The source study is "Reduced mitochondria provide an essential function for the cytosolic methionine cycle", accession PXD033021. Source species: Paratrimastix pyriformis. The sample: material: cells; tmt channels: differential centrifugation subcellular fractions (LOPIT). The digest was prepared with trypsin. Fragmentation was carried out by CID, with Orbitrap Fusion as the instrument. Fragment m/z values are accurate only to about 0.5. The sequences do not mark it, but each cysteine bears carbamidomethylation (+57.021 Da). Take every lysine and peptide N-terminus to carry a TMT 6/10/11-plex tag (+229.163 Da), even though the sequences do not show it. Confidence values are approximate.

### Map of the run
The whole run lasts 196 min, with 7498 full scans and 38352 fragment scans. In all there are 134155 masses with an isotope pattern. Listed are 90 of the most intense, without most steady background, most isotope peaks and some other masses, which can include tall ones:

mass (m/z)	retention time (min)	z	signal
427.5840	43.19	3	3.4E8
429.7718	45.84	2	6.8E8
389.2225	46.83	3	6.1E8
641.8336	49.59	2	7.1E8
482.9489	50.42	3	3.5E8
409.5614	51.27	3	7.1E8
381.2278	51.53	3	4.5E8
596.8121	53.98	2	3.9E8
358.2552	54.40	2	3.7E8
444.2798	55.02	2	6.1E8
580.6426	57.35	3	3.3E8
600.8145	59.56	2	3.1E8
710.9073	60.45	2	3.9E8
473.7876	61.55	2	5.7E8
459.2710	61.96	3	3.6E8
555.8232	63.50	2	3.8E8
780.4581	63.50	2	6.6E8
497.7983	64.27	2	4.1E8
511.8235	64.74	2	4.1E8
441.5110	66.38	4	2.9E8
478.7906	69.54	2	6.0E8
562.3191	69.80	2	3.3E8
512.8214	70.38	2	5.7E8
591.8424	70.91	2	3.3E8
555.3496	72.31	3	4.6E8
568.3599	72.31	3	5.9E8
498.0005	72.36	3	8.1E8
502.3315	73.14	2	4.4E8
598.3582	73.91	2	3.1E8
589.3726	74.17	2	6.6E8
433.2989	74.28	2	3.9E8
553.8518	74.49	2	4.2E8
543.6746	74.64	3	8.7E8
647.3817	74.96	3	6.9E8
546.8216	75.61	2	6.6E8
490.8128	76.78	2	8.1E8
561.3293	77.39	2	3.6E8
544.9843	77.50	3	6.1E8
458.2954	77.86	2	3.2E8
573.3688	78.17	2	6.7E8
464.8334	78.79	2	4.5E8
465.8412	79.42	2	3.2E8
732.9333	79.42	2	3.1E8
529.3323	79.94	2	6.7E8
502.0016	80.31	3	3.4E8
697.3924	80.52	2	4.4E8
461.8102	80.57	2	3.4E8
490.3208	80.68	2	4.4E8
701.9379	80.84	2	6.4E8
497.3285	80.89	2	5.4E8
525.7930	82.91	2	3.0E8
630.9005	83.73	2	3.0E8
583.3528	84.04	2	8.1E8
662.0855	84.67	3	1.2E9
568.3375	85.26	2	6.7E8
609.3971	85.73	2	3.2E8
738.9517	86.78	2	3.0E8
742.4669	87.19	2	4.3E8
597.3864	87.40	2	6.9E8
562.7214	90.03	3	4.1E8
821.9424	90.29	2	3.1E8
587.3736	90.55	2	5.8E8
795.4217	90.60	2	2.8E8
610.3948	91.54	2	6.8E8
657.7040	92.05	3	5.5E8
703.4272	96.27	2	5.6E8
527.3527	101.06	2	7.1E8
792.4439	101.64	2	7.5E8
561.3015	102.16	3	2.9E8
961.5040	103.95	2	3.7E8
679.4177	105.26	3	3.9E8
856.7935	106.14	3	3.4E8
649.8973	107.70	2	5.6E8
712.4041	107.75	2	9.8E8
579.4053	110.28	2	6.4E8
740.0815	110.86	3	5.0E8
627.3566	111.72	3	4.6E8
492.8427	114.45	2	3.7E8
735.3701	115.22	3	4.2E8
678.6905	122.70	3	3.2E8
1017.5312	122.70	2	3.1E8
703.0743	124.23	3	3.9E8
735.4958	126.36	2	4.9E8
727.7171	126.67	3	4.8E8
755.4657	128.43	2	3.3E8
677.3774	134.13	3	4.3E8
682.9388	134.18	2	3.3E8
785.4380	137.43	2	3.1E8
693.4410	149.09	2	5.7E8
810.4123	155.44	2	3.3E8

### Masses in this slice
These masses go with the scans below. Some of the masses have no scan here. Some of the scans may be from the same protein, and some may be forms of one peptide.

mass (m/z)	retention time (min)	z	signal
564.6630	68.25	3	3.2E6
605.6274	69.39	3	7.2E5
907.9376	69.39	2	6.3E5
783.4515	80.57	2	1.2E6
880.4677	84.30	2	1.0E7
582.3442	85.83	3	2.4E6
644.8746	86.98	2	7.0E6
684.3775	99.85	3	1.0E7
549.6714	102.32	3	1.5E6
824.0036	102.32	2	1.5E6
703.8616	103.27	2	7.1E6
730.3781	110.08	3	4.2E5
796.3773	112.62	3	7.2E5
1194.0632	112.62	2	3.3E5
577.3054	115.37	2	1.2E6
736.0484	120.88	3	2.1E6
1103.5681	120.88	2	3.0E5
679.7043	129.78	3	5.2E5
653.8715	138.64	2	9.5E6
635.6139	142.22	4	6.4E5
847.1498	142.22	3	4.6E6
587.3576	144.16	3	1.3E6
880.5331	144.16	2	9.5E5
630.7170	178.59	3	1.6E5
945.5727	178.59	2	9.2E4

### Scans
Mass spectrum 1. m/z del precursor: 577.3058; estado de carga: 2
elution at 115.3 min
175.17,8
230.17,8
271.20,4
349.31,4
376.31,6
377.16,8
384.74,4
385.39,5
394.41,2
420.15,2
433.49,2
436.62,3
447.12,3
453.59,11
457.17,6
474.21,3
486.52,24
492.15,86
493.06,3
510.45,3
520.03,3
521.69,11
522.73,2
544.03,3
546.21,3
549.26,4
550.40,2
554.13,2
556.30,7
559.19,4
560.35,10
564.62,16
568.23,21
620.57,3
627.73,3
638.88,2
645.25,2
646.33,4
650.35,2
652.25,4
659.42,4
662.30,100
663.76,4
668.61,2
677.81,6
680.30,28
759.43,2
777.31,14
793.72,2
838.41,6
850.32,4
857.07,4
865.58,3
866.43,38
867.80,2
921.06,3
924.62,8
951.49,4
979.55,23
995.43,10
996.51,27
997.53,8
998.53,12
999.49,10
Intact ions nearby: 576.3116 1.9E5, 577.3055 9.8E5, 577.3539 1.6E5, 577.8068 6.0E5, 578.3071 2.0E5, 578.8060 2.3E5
Top candidate: FDGMWLR 0.99
Assignments: 175.17 (y1), 271.20 (y2-NH3), 349.31 (a1), 377.16 (b1), 457.17 (y3-NH3), 492.15 (b2), 493.06 (b2 isotope), 549.26 (b3), 568.23 (parent-H2O++), 645.25 (y5-NH3), 662.30 (y5), 680.30 (b4), 759.43 (y6-H2O), 777.31 (y6), 838.41 (a5), 866.43 (b5), 951.49 (a6), 979.55 (b6)

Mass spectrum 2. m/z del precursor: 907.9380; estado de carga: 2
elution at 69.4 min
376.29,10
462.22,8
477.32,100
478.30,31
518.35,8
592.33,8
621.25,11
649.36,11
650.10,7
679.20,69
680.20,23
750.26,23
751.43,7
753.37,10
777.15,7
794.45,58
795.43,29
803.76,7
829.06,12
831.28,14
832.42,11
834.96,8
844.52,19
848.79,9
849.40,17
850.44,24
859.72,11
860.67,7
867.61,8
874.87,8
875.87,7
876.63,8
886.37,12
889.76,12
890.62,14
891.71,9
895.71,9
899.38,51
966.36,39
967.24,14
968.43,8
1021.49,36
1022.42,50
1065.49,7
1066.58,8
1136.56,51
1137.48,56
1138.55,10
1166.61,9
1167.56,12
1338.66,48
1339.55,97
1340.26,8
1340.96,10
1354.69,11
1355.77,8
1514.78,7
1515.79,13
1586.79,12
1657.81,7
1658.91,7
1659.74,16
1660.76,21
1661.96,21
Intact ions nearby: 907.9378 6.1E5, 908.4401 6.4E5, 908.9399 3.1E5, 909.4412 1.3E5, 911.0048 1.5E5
Top candidate: ACGMTVGDDSDTK 0.99
Assignments: 376.29 (y1), 477.32 (y2), 478.30 (y2 isotope), 518.35 (b3), 592.33 (y3), 621.25 (a4), 649.36 (b4), 679.20 (y4), 680.20 (y4 isotope), 750.26 (b5), 751.43 (b5 isotope), 794.45 (y5), 795.43 (y5 isotope), 831.28 (b6-H2O), 849.40 (b6), 966.36 (y7), 967.24 (y7 isotope), 1021.49 (b8), 1065.49 (y8), 1136.56 (b9), 1166.61 (y9), 1338.66 (b11), 1354.69 (y11), 1355.77 (y11 isotope), 1514.78 (y12)

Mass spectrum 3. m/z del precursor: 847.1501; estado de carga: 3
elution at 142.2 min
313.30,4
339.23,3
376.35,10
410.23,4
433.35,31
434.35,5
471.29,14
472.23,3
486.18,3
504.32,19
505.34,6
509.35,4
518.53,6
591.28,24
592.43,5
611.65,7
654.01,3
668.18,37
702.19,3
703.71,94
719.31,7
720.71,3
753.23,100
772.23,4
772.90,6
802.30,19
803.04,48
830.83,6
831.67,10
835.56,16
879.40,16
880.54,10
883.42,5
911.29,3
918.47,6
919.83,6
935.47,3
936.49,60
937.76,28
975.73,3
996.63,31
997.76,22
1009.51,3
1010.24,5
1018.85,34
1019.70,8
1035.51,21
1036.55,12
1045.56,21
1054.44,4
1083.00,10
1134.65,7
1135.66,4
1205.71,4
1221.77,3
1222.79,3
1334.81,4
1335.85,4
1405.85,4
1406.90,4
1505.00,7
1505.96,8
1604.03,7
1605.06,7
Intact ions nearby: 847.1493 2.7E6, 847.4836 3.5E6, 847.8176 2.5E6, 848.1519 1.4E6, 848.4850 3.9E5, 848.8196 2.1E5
Top candidate: AGIPSLDLPQIAVVGCQSAGK 0.99
Assignments: 376.35 (y1), 433.35 (y2), 434.35 (y2 isotope), 471.29 (b3), 472.23 (b3 isotope), 504.32 (y3), 505.34 (y3 isotope), 591.28 (y4), 592.43 (y4 isotope), 668.18 (b11++), 703.71 (b12++), 719.31 (y5), 753.23 (b13++), 772.90 (y13++), 802.30 (b14++), 879.40 (y6), 880.54 (y6 isotope), 883.42 (b7), 918.47 (y7-H2O), 936.49 (y7), 996.63 (b8), 997.76 (b8 isotope), 1009.51 (b18-H2O++), 1018.85 (b18++), 1035.51 (y8), 1036.55 (y8 isotope), 1045.56 (b19-H2O++ or b19-NH3++), 1134.65 (y9), 1135.66 (y9 isotope), 1205.71 (y10), 1221.77 (b10), 1222.79 (b10 isotope), 1334.81 (b11), 1335.85 (b11 isotope), 1405.85 (b12), 1406.90 (b12 isotope), 1505.00 (b13), 1604.03 (b14), 1605.06 (b14 isotope)

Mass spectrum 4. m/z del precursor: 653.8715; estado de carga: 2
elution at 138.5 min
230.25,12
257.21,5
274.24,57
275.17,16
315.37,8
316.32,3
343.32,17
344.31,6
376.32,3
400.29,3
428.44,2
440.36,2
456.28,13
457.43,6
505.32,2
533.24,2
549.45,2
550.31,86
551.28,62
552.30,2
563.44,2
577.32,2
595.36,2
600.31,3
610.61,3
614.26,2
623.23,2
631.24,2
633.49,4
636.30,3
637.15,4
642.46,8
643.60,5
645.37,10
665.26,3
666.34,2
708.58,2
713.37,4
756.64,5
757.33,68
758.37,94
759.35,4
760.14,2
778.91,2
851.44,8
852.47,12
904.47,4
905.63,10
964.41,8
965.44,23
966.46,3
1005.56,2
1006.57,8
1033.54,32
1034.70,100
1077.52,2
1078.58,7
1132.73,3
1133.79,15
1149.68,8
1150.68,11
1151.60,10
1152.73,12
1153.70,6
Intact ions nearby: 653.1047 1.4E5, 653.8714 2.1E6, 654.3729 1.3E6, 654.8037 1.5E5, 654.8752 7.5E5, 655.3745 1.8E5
Top candidate: LLWDFEVR 0.99
Assignments: 257.21 (y2-NH3), 274.24 (y2), 315.37 (a1), 343.32 (b1), 456.28 (b2), 533.24 (y4-NH3), 550.31 (y4), 642.46 (b3), 665.26 (y5), 757.33 (b4), 851.44 (y6), 904.47 (b5), 964.41 (y7), 1005.56 (a6), 1033.54 (b6), 1132.73 (b7)

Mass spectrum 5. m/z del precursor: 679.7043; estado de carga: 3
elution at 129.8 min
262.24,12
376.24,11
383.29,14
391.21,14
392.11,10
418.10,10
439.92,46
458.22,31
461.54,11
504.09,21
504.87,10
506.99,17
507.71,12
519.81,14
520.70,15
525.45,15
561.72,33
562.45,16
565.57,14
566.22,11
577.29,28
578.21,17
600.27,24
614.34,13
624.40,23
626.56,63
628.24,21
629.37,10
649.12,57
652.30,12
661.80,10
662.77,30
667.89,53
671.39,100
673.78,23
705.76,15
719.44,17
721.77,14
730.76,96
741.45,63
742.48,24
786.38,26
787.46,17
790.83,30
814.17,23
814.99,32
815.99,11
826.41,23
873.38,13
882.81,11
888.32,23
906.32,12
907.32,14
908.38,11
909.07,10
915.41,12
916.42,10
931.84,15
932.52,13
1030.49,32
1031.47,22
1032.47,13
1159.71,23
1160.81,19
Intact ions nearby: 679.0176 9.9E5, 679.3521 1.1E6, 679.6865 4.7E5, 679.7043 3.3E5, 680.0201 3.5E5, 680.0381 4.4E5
Top candidate: LN(deam)GIIHEDEWVNIVR 0.95
Assignments: 439.92 (b6++), 458.22 (b2 or y7++), 561.72 (b8++), 600.27 (y5), 626.56 (b9++), 628.24 (b4), 629.37 (b4 isotope), 649.12 (y10++), 673.78 (parent-H2O+++), 719.44 (b10++), 741.45 (b5), 742.48 (b5 isotope), 786.38 (y6), 787.46 (y6 isotope), 790.83 (y13++), 826.41 (b12++), 873.38 (b13-H2O++), 915.41 (y7), 1030.49 (y8), 1031.47 (y8 isotope)

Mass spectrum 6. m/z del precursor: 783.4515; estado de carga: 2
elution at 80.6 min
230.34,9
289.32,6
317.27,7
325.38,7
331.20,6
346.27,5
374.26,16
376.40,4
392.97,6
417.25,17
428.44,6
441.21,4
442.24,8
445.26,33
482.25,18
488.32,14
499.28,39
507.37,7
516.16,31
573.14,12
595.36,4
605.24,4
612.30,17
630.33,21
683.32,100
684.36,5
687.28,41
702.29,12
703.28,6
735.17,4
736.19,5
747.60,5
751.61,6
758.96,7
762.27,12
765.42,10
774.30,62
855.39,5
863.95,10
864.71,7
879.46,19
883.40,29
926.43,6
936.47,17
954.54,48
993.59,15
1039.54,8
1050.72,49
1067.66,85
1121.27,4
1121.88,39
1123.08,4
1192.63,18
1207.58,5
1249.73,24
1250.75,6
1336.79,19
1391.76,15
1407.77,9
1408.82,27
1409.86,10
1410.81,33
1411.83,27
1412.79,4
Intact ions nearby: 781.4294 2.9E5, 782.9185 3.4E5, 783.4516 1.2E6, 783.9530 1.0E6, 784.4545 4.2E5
Top candidate: SGAAGGGPVALPAGVR 0.99
Assignments: 289.32 (a1), 317.27 (b1), 331.20 (y3), 346.27 (a2), 374.26 (b2), 417.25 (a3), 445.26 (b3), 482.25 (y5-NH3), 488.32 (a4), 499.28 (y5), 516.16 (b4), 573.14 (b5), 595.36 (y6-NH3), 612.30 (y6 or b6-H2O), 630.33 (b6), 683.32 (y7), 684.36 (y7 isotope), 687.28 (b7), 765.42 (y8-NH3), 774.30 (parent-H2O++), 855.39 (a9), 879.46 (y9), 883.40 (b9), 926.43 (a10), 936.47 (y10 or b10-H2O), 954.54 (b10), 993.59 (y11), 1039.54 (a11), 1050.72 (y12), 1067.66 (b11), 1121.88 (y13), 1123.08 (y13 isotope), 1192.63 (y14), 1249.73 (y15), 1250.75 (y15 isotope), 1391.76 (b15)

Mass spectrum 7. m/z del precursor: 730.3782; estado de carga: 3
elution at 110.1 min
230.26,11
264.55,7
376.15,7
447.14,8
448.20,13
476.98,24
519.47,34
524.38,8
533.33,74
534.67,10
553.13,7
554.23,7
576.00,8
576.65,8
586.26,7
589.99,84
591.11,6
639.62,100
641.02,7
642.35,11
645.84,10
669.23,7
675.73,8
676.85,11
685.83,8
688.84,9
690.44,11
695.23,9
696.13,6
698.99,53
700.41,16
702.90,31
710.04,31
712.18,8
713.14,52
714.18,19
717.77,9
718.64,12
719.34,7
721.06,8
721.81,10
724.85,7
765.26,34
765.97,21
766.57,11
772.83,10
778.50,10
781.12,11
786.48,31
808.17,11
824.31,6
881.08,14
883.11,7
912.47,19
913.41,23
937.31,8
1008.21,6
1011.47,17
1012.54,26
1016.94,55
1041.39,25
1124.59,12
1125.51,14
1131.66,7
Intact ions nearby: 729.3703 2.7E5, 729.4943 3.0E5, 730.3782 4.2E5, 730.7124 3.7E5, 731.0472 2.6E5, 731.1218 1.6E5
Top candidate: DLQHGDGLIVFPDGASYR 0.99
Assignments: 448.20 (b6++), 476.98 (b7++), 533.33 (b8++), 553.13 (y5), 586.26 (b3), 589.99 (b9++), 639.62 (b10++), 713.14 (b11++), 765.26 (y7), 883.11 (b15++), 912.47 (y8), 1008.21 (b17++), 1011.47 (y9), 1124.59 (y10)

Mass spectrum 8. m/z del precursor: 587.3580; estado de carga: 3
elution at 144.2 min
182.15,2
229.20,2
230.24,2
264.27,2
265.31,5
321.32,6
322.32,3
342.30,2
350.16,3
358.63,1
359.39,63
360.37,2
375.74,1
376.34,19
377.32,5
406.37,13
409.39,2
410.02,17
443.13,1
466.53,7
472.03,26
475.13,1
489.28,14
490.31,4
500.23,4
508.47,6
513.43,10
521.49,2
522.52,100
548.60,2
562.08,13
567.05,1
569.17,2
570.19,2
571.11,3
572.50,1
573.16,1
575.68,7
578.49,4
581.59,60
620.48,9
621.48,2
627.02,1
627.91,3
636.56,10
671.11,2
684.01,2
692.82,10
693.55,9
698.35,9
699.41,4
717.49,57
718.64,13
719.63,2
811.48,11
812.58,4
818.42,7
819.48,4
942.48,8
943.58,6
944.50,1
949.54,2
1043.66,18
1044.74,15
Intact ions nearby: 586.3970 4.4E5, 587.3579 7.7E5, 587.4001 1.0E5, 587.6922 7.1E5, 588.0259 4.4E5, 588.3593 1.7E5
Top candidate: LGLGQLMTPMLK 0.99
Assignments: 359.39 (y4++), 376.34 (y1), 377.32 (y1 isotope), 406.37 (b6++), 410.02 (y5++), 472.03 (b7++), 489.28 (y2), 490.31 (y2 isotope), 513.43 (b3), 522.52 (b8++), 562.08 (b9-H2O++), 571.11 (b9++), 581.59 (parent-H2O+++), 620.48 (y3), 621.48 (y3 isotope), 636.56 (b10++), 684.01 (b11-H2O++), 692.82 (b11++), 698.35 (b5), 717.49 (y4), 718.64 (y4 isotope), 811.48 (b6), 812.58 (b6 isotope), 818.42 (y5), 819.48 (y5 isotope), 942.48 (b7), 943.58 (b7 isotope), 949.54 (y6), 1043.66 (b8), 1044.74 (b8 isotope)

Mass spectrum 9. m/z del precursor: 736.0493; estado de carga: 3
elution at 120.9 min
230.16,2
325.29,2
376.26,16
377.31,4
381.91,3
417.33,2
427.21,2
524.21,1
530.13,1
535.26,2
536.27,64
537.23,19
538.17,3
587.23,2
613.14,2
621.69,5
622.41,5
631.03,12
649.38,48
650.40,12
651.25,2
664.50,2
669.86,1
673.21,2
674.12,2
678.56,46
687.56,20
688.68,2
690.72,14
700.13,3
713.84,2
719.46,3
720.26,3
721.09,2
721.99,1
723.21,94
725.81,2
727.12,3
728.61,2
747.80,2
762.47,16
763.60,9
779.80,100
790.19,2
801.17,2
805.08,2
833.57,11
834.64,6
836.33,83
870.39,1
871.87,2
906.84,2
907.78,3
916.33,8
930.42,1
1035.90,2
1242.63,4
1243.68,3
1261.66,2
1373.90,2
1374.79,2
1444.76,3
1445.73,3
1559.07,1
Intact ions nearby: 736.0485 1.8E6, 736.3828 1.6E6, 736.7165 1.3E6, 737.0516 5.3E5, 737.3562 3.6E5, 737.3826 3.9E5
Top candidate: YMYNQEDSLAIICK 0.99
Assignments: 376.26 (y1), 377.31 (y1 isotope), 381.91 (y4++), 536.27 (y2), 537.23 (y2 isotope), 587.23 (b7++), 621.69 (b8-H2O++), 631.03 (b8++ or y9-NH3++), 649.38 (y3), 650.40 (y3 isotope), 678.56 (b9-H2O++), 687.56 (b9++), 713.84 (b10-H2O++), 723.21 (b10++), 762.47 (y4), 763.60 (y4 isotope), 779.80 (b11++), 833.57 (y5), 834.64 (y5 isotope), 836.33 (b12++), 1242.63 (b8-H2O), 1243.68 (b8-H2O isotope), 1444.76 (b10), 1445.73 (b10 isotope)

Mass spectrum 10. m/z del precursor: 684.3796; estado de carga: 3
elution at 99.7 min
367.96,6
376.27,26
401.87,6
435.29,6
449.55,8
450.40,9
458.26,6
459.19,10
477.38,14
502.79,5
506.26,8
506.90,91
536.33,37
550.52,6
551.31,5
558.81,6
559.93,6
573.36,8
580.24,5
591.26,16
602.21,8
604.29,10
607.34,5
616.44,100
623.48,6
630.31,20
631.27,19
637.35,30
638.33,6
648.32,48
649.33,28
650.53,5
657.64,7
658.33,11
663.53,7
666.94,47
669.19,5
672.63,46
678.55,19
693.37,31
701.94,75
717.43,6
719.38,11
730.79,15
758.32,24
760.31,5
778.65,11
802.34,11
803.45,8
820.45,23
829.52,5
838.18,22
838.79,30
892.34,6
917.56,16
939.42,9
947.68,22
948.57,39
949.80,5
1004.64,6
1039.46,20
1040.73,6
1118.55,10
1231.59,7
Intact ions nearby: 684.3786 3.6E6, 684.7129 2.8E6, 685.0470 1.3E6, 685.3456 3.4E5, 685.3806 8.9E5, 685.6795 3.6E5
Top candidate: KFYDFNEICK 0.99
Assignments: 367.96 (b2++), 376.27 (y1), 506.90 (b4++), 536.33 (y2), 580.24 (b5++), 637.35 (b6++), 678.55 (parent-H2O+++), 701.94 (b7++), 717.43 (b2-NH3), 758.32 (b8++), 760.31 (y4-H2O), 778.65 (y4), 838.79 (b9++), 892.34 (y5), 1039.46 (y6)

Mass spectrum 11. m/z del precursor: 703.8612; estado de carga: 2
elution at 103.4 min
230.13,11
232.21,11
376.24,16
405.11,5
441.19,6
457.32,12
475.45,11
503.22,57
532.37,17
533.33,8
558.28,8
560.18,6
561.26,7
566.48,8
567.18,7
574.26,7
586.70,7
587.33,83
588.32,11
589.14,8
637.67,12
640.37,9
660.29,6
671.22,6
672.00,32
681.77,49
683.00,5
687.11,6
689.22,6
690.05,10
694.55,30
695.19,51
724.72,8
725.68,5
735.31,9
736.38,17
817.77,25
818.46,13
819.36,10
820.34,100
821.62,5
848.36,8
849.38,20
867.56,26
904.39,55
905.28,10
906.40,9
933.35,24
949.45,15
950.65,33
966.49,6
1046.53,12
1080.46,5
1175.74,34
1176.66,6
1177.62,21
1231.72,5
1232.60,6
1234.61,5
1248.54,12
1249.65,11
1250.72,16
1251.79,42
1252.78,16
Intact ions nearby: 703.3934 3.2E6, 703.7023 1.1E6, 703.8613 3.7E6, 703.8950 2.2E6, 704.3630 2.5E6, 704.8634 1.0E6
Top candidate: GTDAMDILEGR 0.99
Assignments: 232.21 (y2), 503.22 (b3), 561.26 (y10++), 574.26 (b4), 587.33 (y5), 588.32 (y5 isotope), 695.19 (parent-H2O++), 820.34 (b6), 904.39 (y8), 905.28 (y8 isotope), 933.35 (b7), 1046.53 (b8), 1175.74 (b9), 1176.66 (b9 isotope), 1232.60 (b10)

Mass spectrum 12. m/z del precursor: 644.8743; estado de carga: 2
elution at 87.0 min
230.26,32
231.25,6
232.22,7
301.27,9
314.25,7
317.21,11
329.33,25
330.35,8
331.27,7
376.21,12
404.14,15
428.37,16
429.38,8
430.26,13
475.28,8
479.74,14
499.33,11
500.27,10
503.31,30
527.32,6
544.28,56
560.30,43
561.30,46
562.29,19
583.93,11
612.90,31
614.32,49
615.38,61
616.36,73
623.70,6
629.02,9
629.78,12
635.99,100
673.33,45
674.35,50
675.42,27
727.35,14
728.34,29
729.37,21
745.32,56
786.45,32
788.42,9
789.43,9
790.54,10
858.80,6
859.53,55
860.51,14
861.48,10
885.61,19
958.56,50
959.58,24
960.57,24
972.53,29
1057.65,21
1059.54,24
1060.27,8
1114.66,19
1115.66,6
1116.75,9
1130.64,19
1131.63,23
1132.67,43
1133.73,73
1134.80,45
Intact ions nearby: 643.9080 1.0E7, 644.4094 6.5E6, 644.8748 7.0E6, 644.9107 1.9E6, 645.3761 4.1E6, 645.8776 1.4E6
Top candidate: SSVLENVVGR 0.99
Assignments: 232.22 (y2), 314.25 (y3-NH3), 317.21 (b1), 376.21 (a2), 404.14 (b2), 430.26 (y4), 475.28 (a3), 503.31 (b3), 527.32 (y5-NH3), 544.28 (y5), 616.36 (b4), 635.99 (parent-H2O++), 673.33 (y6), 727.35 (b5-H2O), 745.32 (b5), 786.45 (y7), 859.53 (b6), 860.51 (b6 isotope), 885.61 (y8), 958.56 (b7), 959.58 (b7 isotope), 972.53 (y9), 1057.65 (b8), 1114.66 (b9), 1115.66 (b9 isotope)

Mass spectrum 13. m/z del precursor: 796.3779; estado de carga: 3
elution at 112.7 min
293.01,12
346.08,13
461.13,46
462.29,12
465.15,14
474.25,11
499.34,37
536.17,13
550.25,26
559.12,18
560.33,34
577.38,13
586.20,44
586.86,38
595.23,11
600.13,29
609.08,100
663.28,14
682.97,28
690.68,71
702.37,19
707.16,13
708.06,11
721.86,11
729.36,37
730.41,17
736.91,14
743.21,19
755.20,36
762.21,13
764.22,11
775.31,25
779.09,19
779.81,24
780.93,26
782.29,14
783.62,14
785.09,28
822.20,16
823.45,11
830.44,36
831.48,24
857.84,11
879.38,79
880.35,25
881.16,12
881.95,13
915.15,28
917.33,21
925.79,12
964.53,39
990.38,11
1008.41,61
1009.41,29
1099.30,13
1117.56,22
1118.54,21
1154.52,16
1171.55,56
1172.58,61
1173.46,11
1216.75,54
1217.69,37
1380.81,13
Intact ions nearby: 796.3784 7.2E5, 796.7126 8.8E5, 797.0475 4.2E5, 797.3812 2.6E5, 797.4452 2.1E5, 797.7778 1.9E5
Top candidate: GIVTETN(deam)GDVYEGDFVDGNR 0.90
Assignments: 346.08 (y3), 461.13 (y4), 462.29 (y4 isotope), 499.34 (b3), 560.33 (y5), 577.38 (y10-H2O++), 586.20 (y10++), 609.08 (b10++), 690.68 (b11++), 707.16 (y6), 721.86 (y13++), 729.36 (b5), 730.41 (b5 isotope), 755.20 (b12++), 779.81 (y14++), 783.62 (b13++), 822.20 (y7), 830.44 (b6), 831.48 (b6 isotope), 879.38 (y8), 880.35 (y8 isotope), 990.38 (y9-H2O), 1008.41 (y9), 1009.41 (y9 isotope), 1117.56 (b9), 1171.55 (y10), 1216.75 (b10), 1217.69 (b10 isotope)

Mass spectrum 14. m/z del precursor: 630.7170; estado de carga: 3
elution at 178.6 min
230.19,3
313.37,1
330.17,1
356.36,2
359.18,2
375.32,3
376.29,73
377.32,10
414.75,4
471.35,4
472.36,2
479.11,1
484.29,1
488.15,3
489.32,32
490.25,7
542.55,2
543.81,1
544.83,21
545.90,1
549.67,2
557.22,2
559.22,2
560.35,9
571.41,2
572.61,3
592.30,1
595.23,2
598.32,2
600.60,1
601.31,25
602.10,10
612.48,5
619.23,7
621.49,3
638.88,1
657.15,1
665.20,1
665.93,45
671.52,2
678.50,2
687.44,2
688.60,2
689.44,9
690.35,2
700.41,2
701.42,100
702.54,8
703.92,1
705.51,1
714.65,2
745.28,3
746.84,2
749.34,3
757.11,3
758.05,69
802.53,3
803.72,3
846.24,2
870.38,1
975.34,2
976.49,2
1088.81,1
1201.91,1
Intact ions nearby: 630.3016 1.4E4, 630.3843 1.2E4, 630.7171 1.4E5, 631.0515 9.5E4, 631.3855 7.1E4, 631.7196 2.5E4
Top candidate: GPTLFTELIEALK 0.99
Assignments: 376.29 (y1), 377.32 (y1 isotope), 414.75 (b6-H2O++), 471.35 (y2-H2O), 472.36 (y2-H2O isotope), 489.32 (y2), 490.25 (y2 isotope), 544.83 (b8++), 560.35 (y3), 601.31 (b9++), 665.93 (b10++), 689.44 (y4), 690.35 (y4 isotope), 701.42 (b11++), 758.05 (b12++)

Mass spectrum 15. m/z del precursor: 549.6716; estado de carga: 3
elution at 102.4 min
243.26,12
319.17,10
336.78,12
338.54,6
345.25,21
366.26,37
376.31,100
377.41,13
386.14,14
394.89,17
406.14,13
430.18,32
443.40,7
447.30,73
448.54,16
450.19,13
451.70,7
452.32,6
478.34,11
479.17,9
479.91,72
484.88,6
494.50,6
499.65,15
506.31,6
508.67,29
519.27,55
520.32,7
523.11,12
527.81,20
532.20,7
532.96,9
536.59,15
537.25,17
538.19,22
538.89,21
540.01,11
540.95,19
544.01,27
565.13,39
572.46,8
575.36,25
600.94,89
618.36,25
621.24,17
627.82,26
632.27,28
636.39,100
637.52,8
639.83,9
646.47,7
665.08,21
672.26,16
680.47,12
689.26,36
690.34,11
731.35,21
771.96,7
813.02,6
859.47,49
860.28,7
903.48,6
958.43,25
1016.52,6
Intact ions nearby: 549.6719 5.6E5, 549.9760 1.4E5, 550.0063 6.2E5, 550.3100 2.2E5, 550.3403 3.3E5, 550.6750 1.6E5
Top candidate: QLFLQVNQAK 0.99
Assignments: 345.25 (y4++), 366.26 (b4++), 376.31 (y1), 377.41 (y1 isotope), 394.89 (y5++), 430.18 (b5++), 443.40 (a2), 447.30 (y2), 479.91 (b6++), 506.31 (y7-H2O++), 527.81 (b7-H2O++), 537.25 (b7++), 575.36 (y3), 600.94 (b8++), 618.36 (b3), 636.39 (b9++), 689.26 (y4), 690.34 (y4 isotope), 731.35 (b4), 859.47 (b5), 860.28 (b5 isotope), 958.43 (b6)

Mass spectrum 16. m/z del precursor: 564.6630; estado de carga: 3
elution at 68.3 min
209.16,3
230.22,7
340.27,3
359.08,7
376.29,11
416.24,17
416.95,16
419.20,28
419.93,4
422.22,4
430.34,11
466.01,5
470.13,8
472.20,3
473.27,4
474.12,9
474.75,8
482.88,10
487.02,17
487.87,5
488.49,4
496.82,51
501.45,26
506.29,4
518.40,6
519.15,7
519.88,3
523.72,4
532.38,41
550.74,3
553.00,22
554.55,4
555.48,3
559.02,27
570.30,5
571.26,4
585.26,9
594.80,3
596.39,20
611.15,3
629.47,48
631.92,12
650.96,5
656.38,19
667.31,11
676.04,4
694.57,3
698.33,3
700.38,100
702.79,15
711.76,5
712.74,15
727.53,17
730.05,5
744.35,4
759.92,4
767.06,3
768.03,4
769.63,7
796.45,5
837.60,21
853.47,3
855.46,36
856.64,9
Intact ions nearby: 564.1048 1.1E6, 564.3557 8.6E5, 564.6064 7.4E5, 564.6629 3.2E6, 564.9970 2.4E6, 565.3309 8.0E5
Top candidate: ELIAAQHAQAAALR 0.99
Assignments: 419.20 (y8++), 430.34 (y4), 496.82 (b7++), 501.45 (y5), 532.38 (b8++), 554.55 (y11++), 559.02 (parent-H2O+++), 585.26 (b3), 596.39 (b9++), 629.47 (y6), 631.92 (b10++), 656.38 (b4), 667.31 (y13++ or b11++), 700.38 (y7), 702.79 (b12++), 727.53 (b5), 837.60 (y8 or b6-H2O), 855.46 (b6), 856.64 (b6 isotope)

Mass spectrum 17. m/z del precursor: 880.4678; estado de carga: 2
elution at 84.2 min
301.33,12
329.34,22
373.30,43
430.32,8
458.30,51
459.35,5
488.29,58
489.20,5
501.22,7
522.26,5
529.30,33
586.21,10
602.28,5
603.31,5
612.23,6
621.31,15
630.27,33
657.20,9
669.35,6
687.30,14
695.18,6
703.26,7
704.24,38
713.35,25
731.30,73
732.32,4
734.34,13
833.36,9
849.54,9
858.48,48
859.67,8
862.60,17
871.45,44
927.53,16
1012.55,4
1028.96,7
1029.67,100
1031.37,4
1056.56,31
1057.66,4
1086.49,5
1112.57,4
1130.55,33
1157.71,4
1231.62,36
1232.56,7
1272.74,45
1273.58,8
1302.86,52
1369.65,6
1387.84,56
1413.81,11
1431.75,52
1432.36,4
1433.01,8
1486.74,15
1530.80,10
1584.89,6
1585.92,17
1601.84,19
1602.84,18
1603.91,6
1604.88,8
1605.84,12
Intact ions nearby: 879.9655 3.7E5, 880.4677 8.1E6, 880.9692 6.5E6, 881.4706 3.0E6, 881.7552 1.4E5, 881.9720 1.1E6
Top candidate: VEATTPVETDDVVR 0.99
Assignments: 301.33 (a1), 329.34 (b1), 373.30 (y3), 430.32 (a2), 458.30 (b2), 459.35 (b2 isotope), 488.29 (y4), 489.20 (y4 isotope), 501.22 (a3), 529.30 (b3), 586.21 (y5-NH3), 602.28 (a4), 603.31 (y5), 612.23 (b4-H2O), 630.27 (b4), 687.30 (y6-NH3), 703.26 (a5), 704.24 (y6), 713.35 (b5-H2O), 731.30 (b5), 732.32 (b5 isotope), 833.36 (y7), 871.45 (parent-H2O++), 927.53 (b7), 1012.55 (y9-NH3), 1029.67 (y9), 1056.56 (b8), 1057.66 (b8 isotope), 1112.57 (y10-H2O), 1130.55 (y10), 1157.71 (b9), 1231.62 (y11), 1232.56 (y11 isotope), 1272.74 (b10), 1273.58 (b10 isotope), 1302.86 (y12), 1369.65 (b11-H2O), 1387.84 (b11), 1413.81 (y13-H2O), 1431.75 (y13), 1486.74 (b12), 1585.92 (b13)

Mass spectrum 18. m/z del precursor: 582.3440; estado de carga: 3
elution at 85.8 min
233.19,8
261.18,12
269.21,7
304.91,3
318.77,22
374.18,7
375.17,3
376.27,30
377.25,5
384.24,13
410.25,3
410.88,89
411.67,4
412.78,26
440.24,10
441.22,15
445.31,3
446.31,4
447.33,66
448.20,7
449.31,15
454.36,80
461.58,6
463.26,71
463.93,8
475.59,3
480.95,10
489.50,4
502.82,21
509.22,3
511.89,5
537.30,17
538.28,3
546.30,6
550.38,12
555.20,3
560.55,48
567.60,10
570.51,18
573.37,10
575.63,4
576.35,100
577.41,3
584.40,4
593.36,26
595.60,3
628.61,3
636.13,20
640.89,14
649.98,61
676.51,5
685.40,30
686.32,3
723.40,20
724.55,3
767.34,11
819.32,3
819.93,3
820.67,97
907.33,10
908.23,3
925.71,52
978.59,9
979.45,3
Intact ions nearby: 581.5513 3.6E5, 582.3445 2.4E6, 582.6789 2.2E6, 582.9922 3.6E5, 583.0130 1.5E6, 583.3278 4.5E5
Top candidate: VAHVMGTPYLAK 0.99
Assignments: 269.21 (b3++), 318.77 (b4++), 376.27 (y1), 377.25 (y1 isotope), 384.24 (b5++), 410.88 (y5++), 412.78 (b6++), 447.33 (y2), 448.20 (y2 isotope), 449.31 (y10+++), 454.36 (b7-H2O++), 461.58 (y6++), 463.26 (b7++), 480.95 (y7-H2O++), 502.82 (b8-H2O++), 511.89 (b8++), 537.30 (b3), 538.28 (b3 isotope), 560.55 (y3), 576.35 (parent-H2O+++), 593.36 (b9++), 640.89 (b10-H2O++), 649.98 (b10++), 685.40 (b11++), 723.40 (y4), 724.55 (y4 isotope), 767.34 (b5), 820.67 (y5), 925.71 (b7), 978.59 (y7), 979.45 (y7 isotope)

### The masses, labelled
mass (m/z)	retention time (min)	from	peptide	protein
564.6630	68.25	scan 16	ELIAAQHAQAAALR	EF hand protein (A0ABQ8UJW3)
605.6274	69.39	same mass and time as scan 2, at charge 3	ACGMTVGDDSDTK	dynamin GTPase (A0ABQ8UNK2)
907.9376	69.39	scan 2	ACGMTVGDDSDTK	dynamin GTPase (A0ABQ8UNK2)
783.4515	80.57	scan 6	SGAAGGGPVALPAGVR	EF hand protein (A0ABQ8UJW3)
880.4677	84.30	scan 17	VEATTPVETDDVVR	Uncharacterized protein (A0ABQ8UP75)
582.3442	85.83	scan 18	VAHVMGTPYLAK	dynamin GTPase (A0ABQ8UNK2)
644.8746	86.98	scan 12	SSVLENVVGR	dynamin GTPase (A0ABQ8UNK2)
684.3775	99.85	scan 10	KFYDFNEICK	dynamin GTPase (A0ABQ8UNK2)
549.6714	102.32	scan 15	QLFLQVNQAK	EF hand protein (A0ABQ8UJW3)
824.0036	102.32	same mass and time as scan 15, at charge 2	QLFLQVNQAK	EF hand protein (A0ABQ8UJW3)
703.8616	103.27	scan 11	GTDAMDILEGR	dynamin GTPase (A0ABQ8UNK2)
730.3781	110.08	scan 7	DLQHGDGLIVFPDGASYR	MORN repeat protein (A0ABQ8ULJ1)
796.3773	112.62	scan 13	GIVTETN(deam)GDVYEGDFVDGNR	MORN repeat protein (A0ABQ8ULJ1)
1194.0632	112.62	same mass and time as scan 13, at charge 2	GIVTETN(deam)GDVYEGDFVDGNR	MORN repeat protein (A0ABQ8ULJ1)
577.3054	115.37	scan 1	FDGMWLR	MORN repeat protein (A0ABQ8ULJ1)
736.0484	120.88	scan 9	YMYNQEDSLAIICK	EF hand protein (A0ABQ8UJW3)
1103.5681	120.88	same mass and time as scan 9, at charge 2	YMYNQEDSLAIICK	EF hand protein (A0ABQ8UJW3)
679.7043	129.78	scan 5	LN(deam)GIIHEDEWVNIVR	EF hand protein (A0ABQ8UJW3)
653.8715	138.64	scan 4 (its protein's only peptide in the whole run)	LLWDFEVR	Phosphatidylcholine transfer protein (A0ABQ8UKD8) (rests on one peptide)
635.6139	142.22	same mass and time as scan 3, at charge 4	AGIPSLDLPQIAVVGCQSAGK	dynamin GTPase (A0ABQ8UNK2)
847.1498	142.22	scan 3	AGIPSLDLPQIAVVGCQSAGK	dynamin GTPase (A0ABQ8UNK2)
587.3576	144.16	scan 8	LGLGQLMTPMLK	dynamin GTPase (A0ABQ8UNK2)
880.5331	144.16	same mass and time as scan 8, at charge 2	LGLGQLMTPMLK	dynamin GTPase (A0ABQ8UNK2)
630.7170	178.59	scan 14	GPTLFTELIEALK	Uncharacterized protein (A0ABQ8UP75)
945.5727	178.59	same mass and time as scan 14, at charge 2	GPTLFTELIEALK	Uncharacterized protein (A0ABQ8UP75)

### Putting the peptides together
- Scans 1, 7 and 13: 3 peptides of MORN repeat protein (PAPYR_3777, A0ABQ8ULJ1). These scans cover residues 226-250 and 399-418 of its 531 residues.
- Scans 2, 3, 8, 10, 11, 12 and 18: 7 peptides of dynamin GTPase (PAPYR_3413, A0ABQ8UNK2). These scans cover residues 86-116, 155-164, 278-288, 331-342, 513-524 and 726-738 of its 834 residues.
- Scans 5, 6, 9, 15 and 16: 5 peptides of EF hand protein (PAPYR_4565, A0ABQ8UJW3). These scans cover residues 158-173, 352-380, 383-396 and 469-478 of its 627 residues.
- Scans 14 and 17: 2 peptides of Uncharacterized protein (PAPYR_3649, A0ABQ8UP75). These scans cover residues 86-112 of its 196 residues.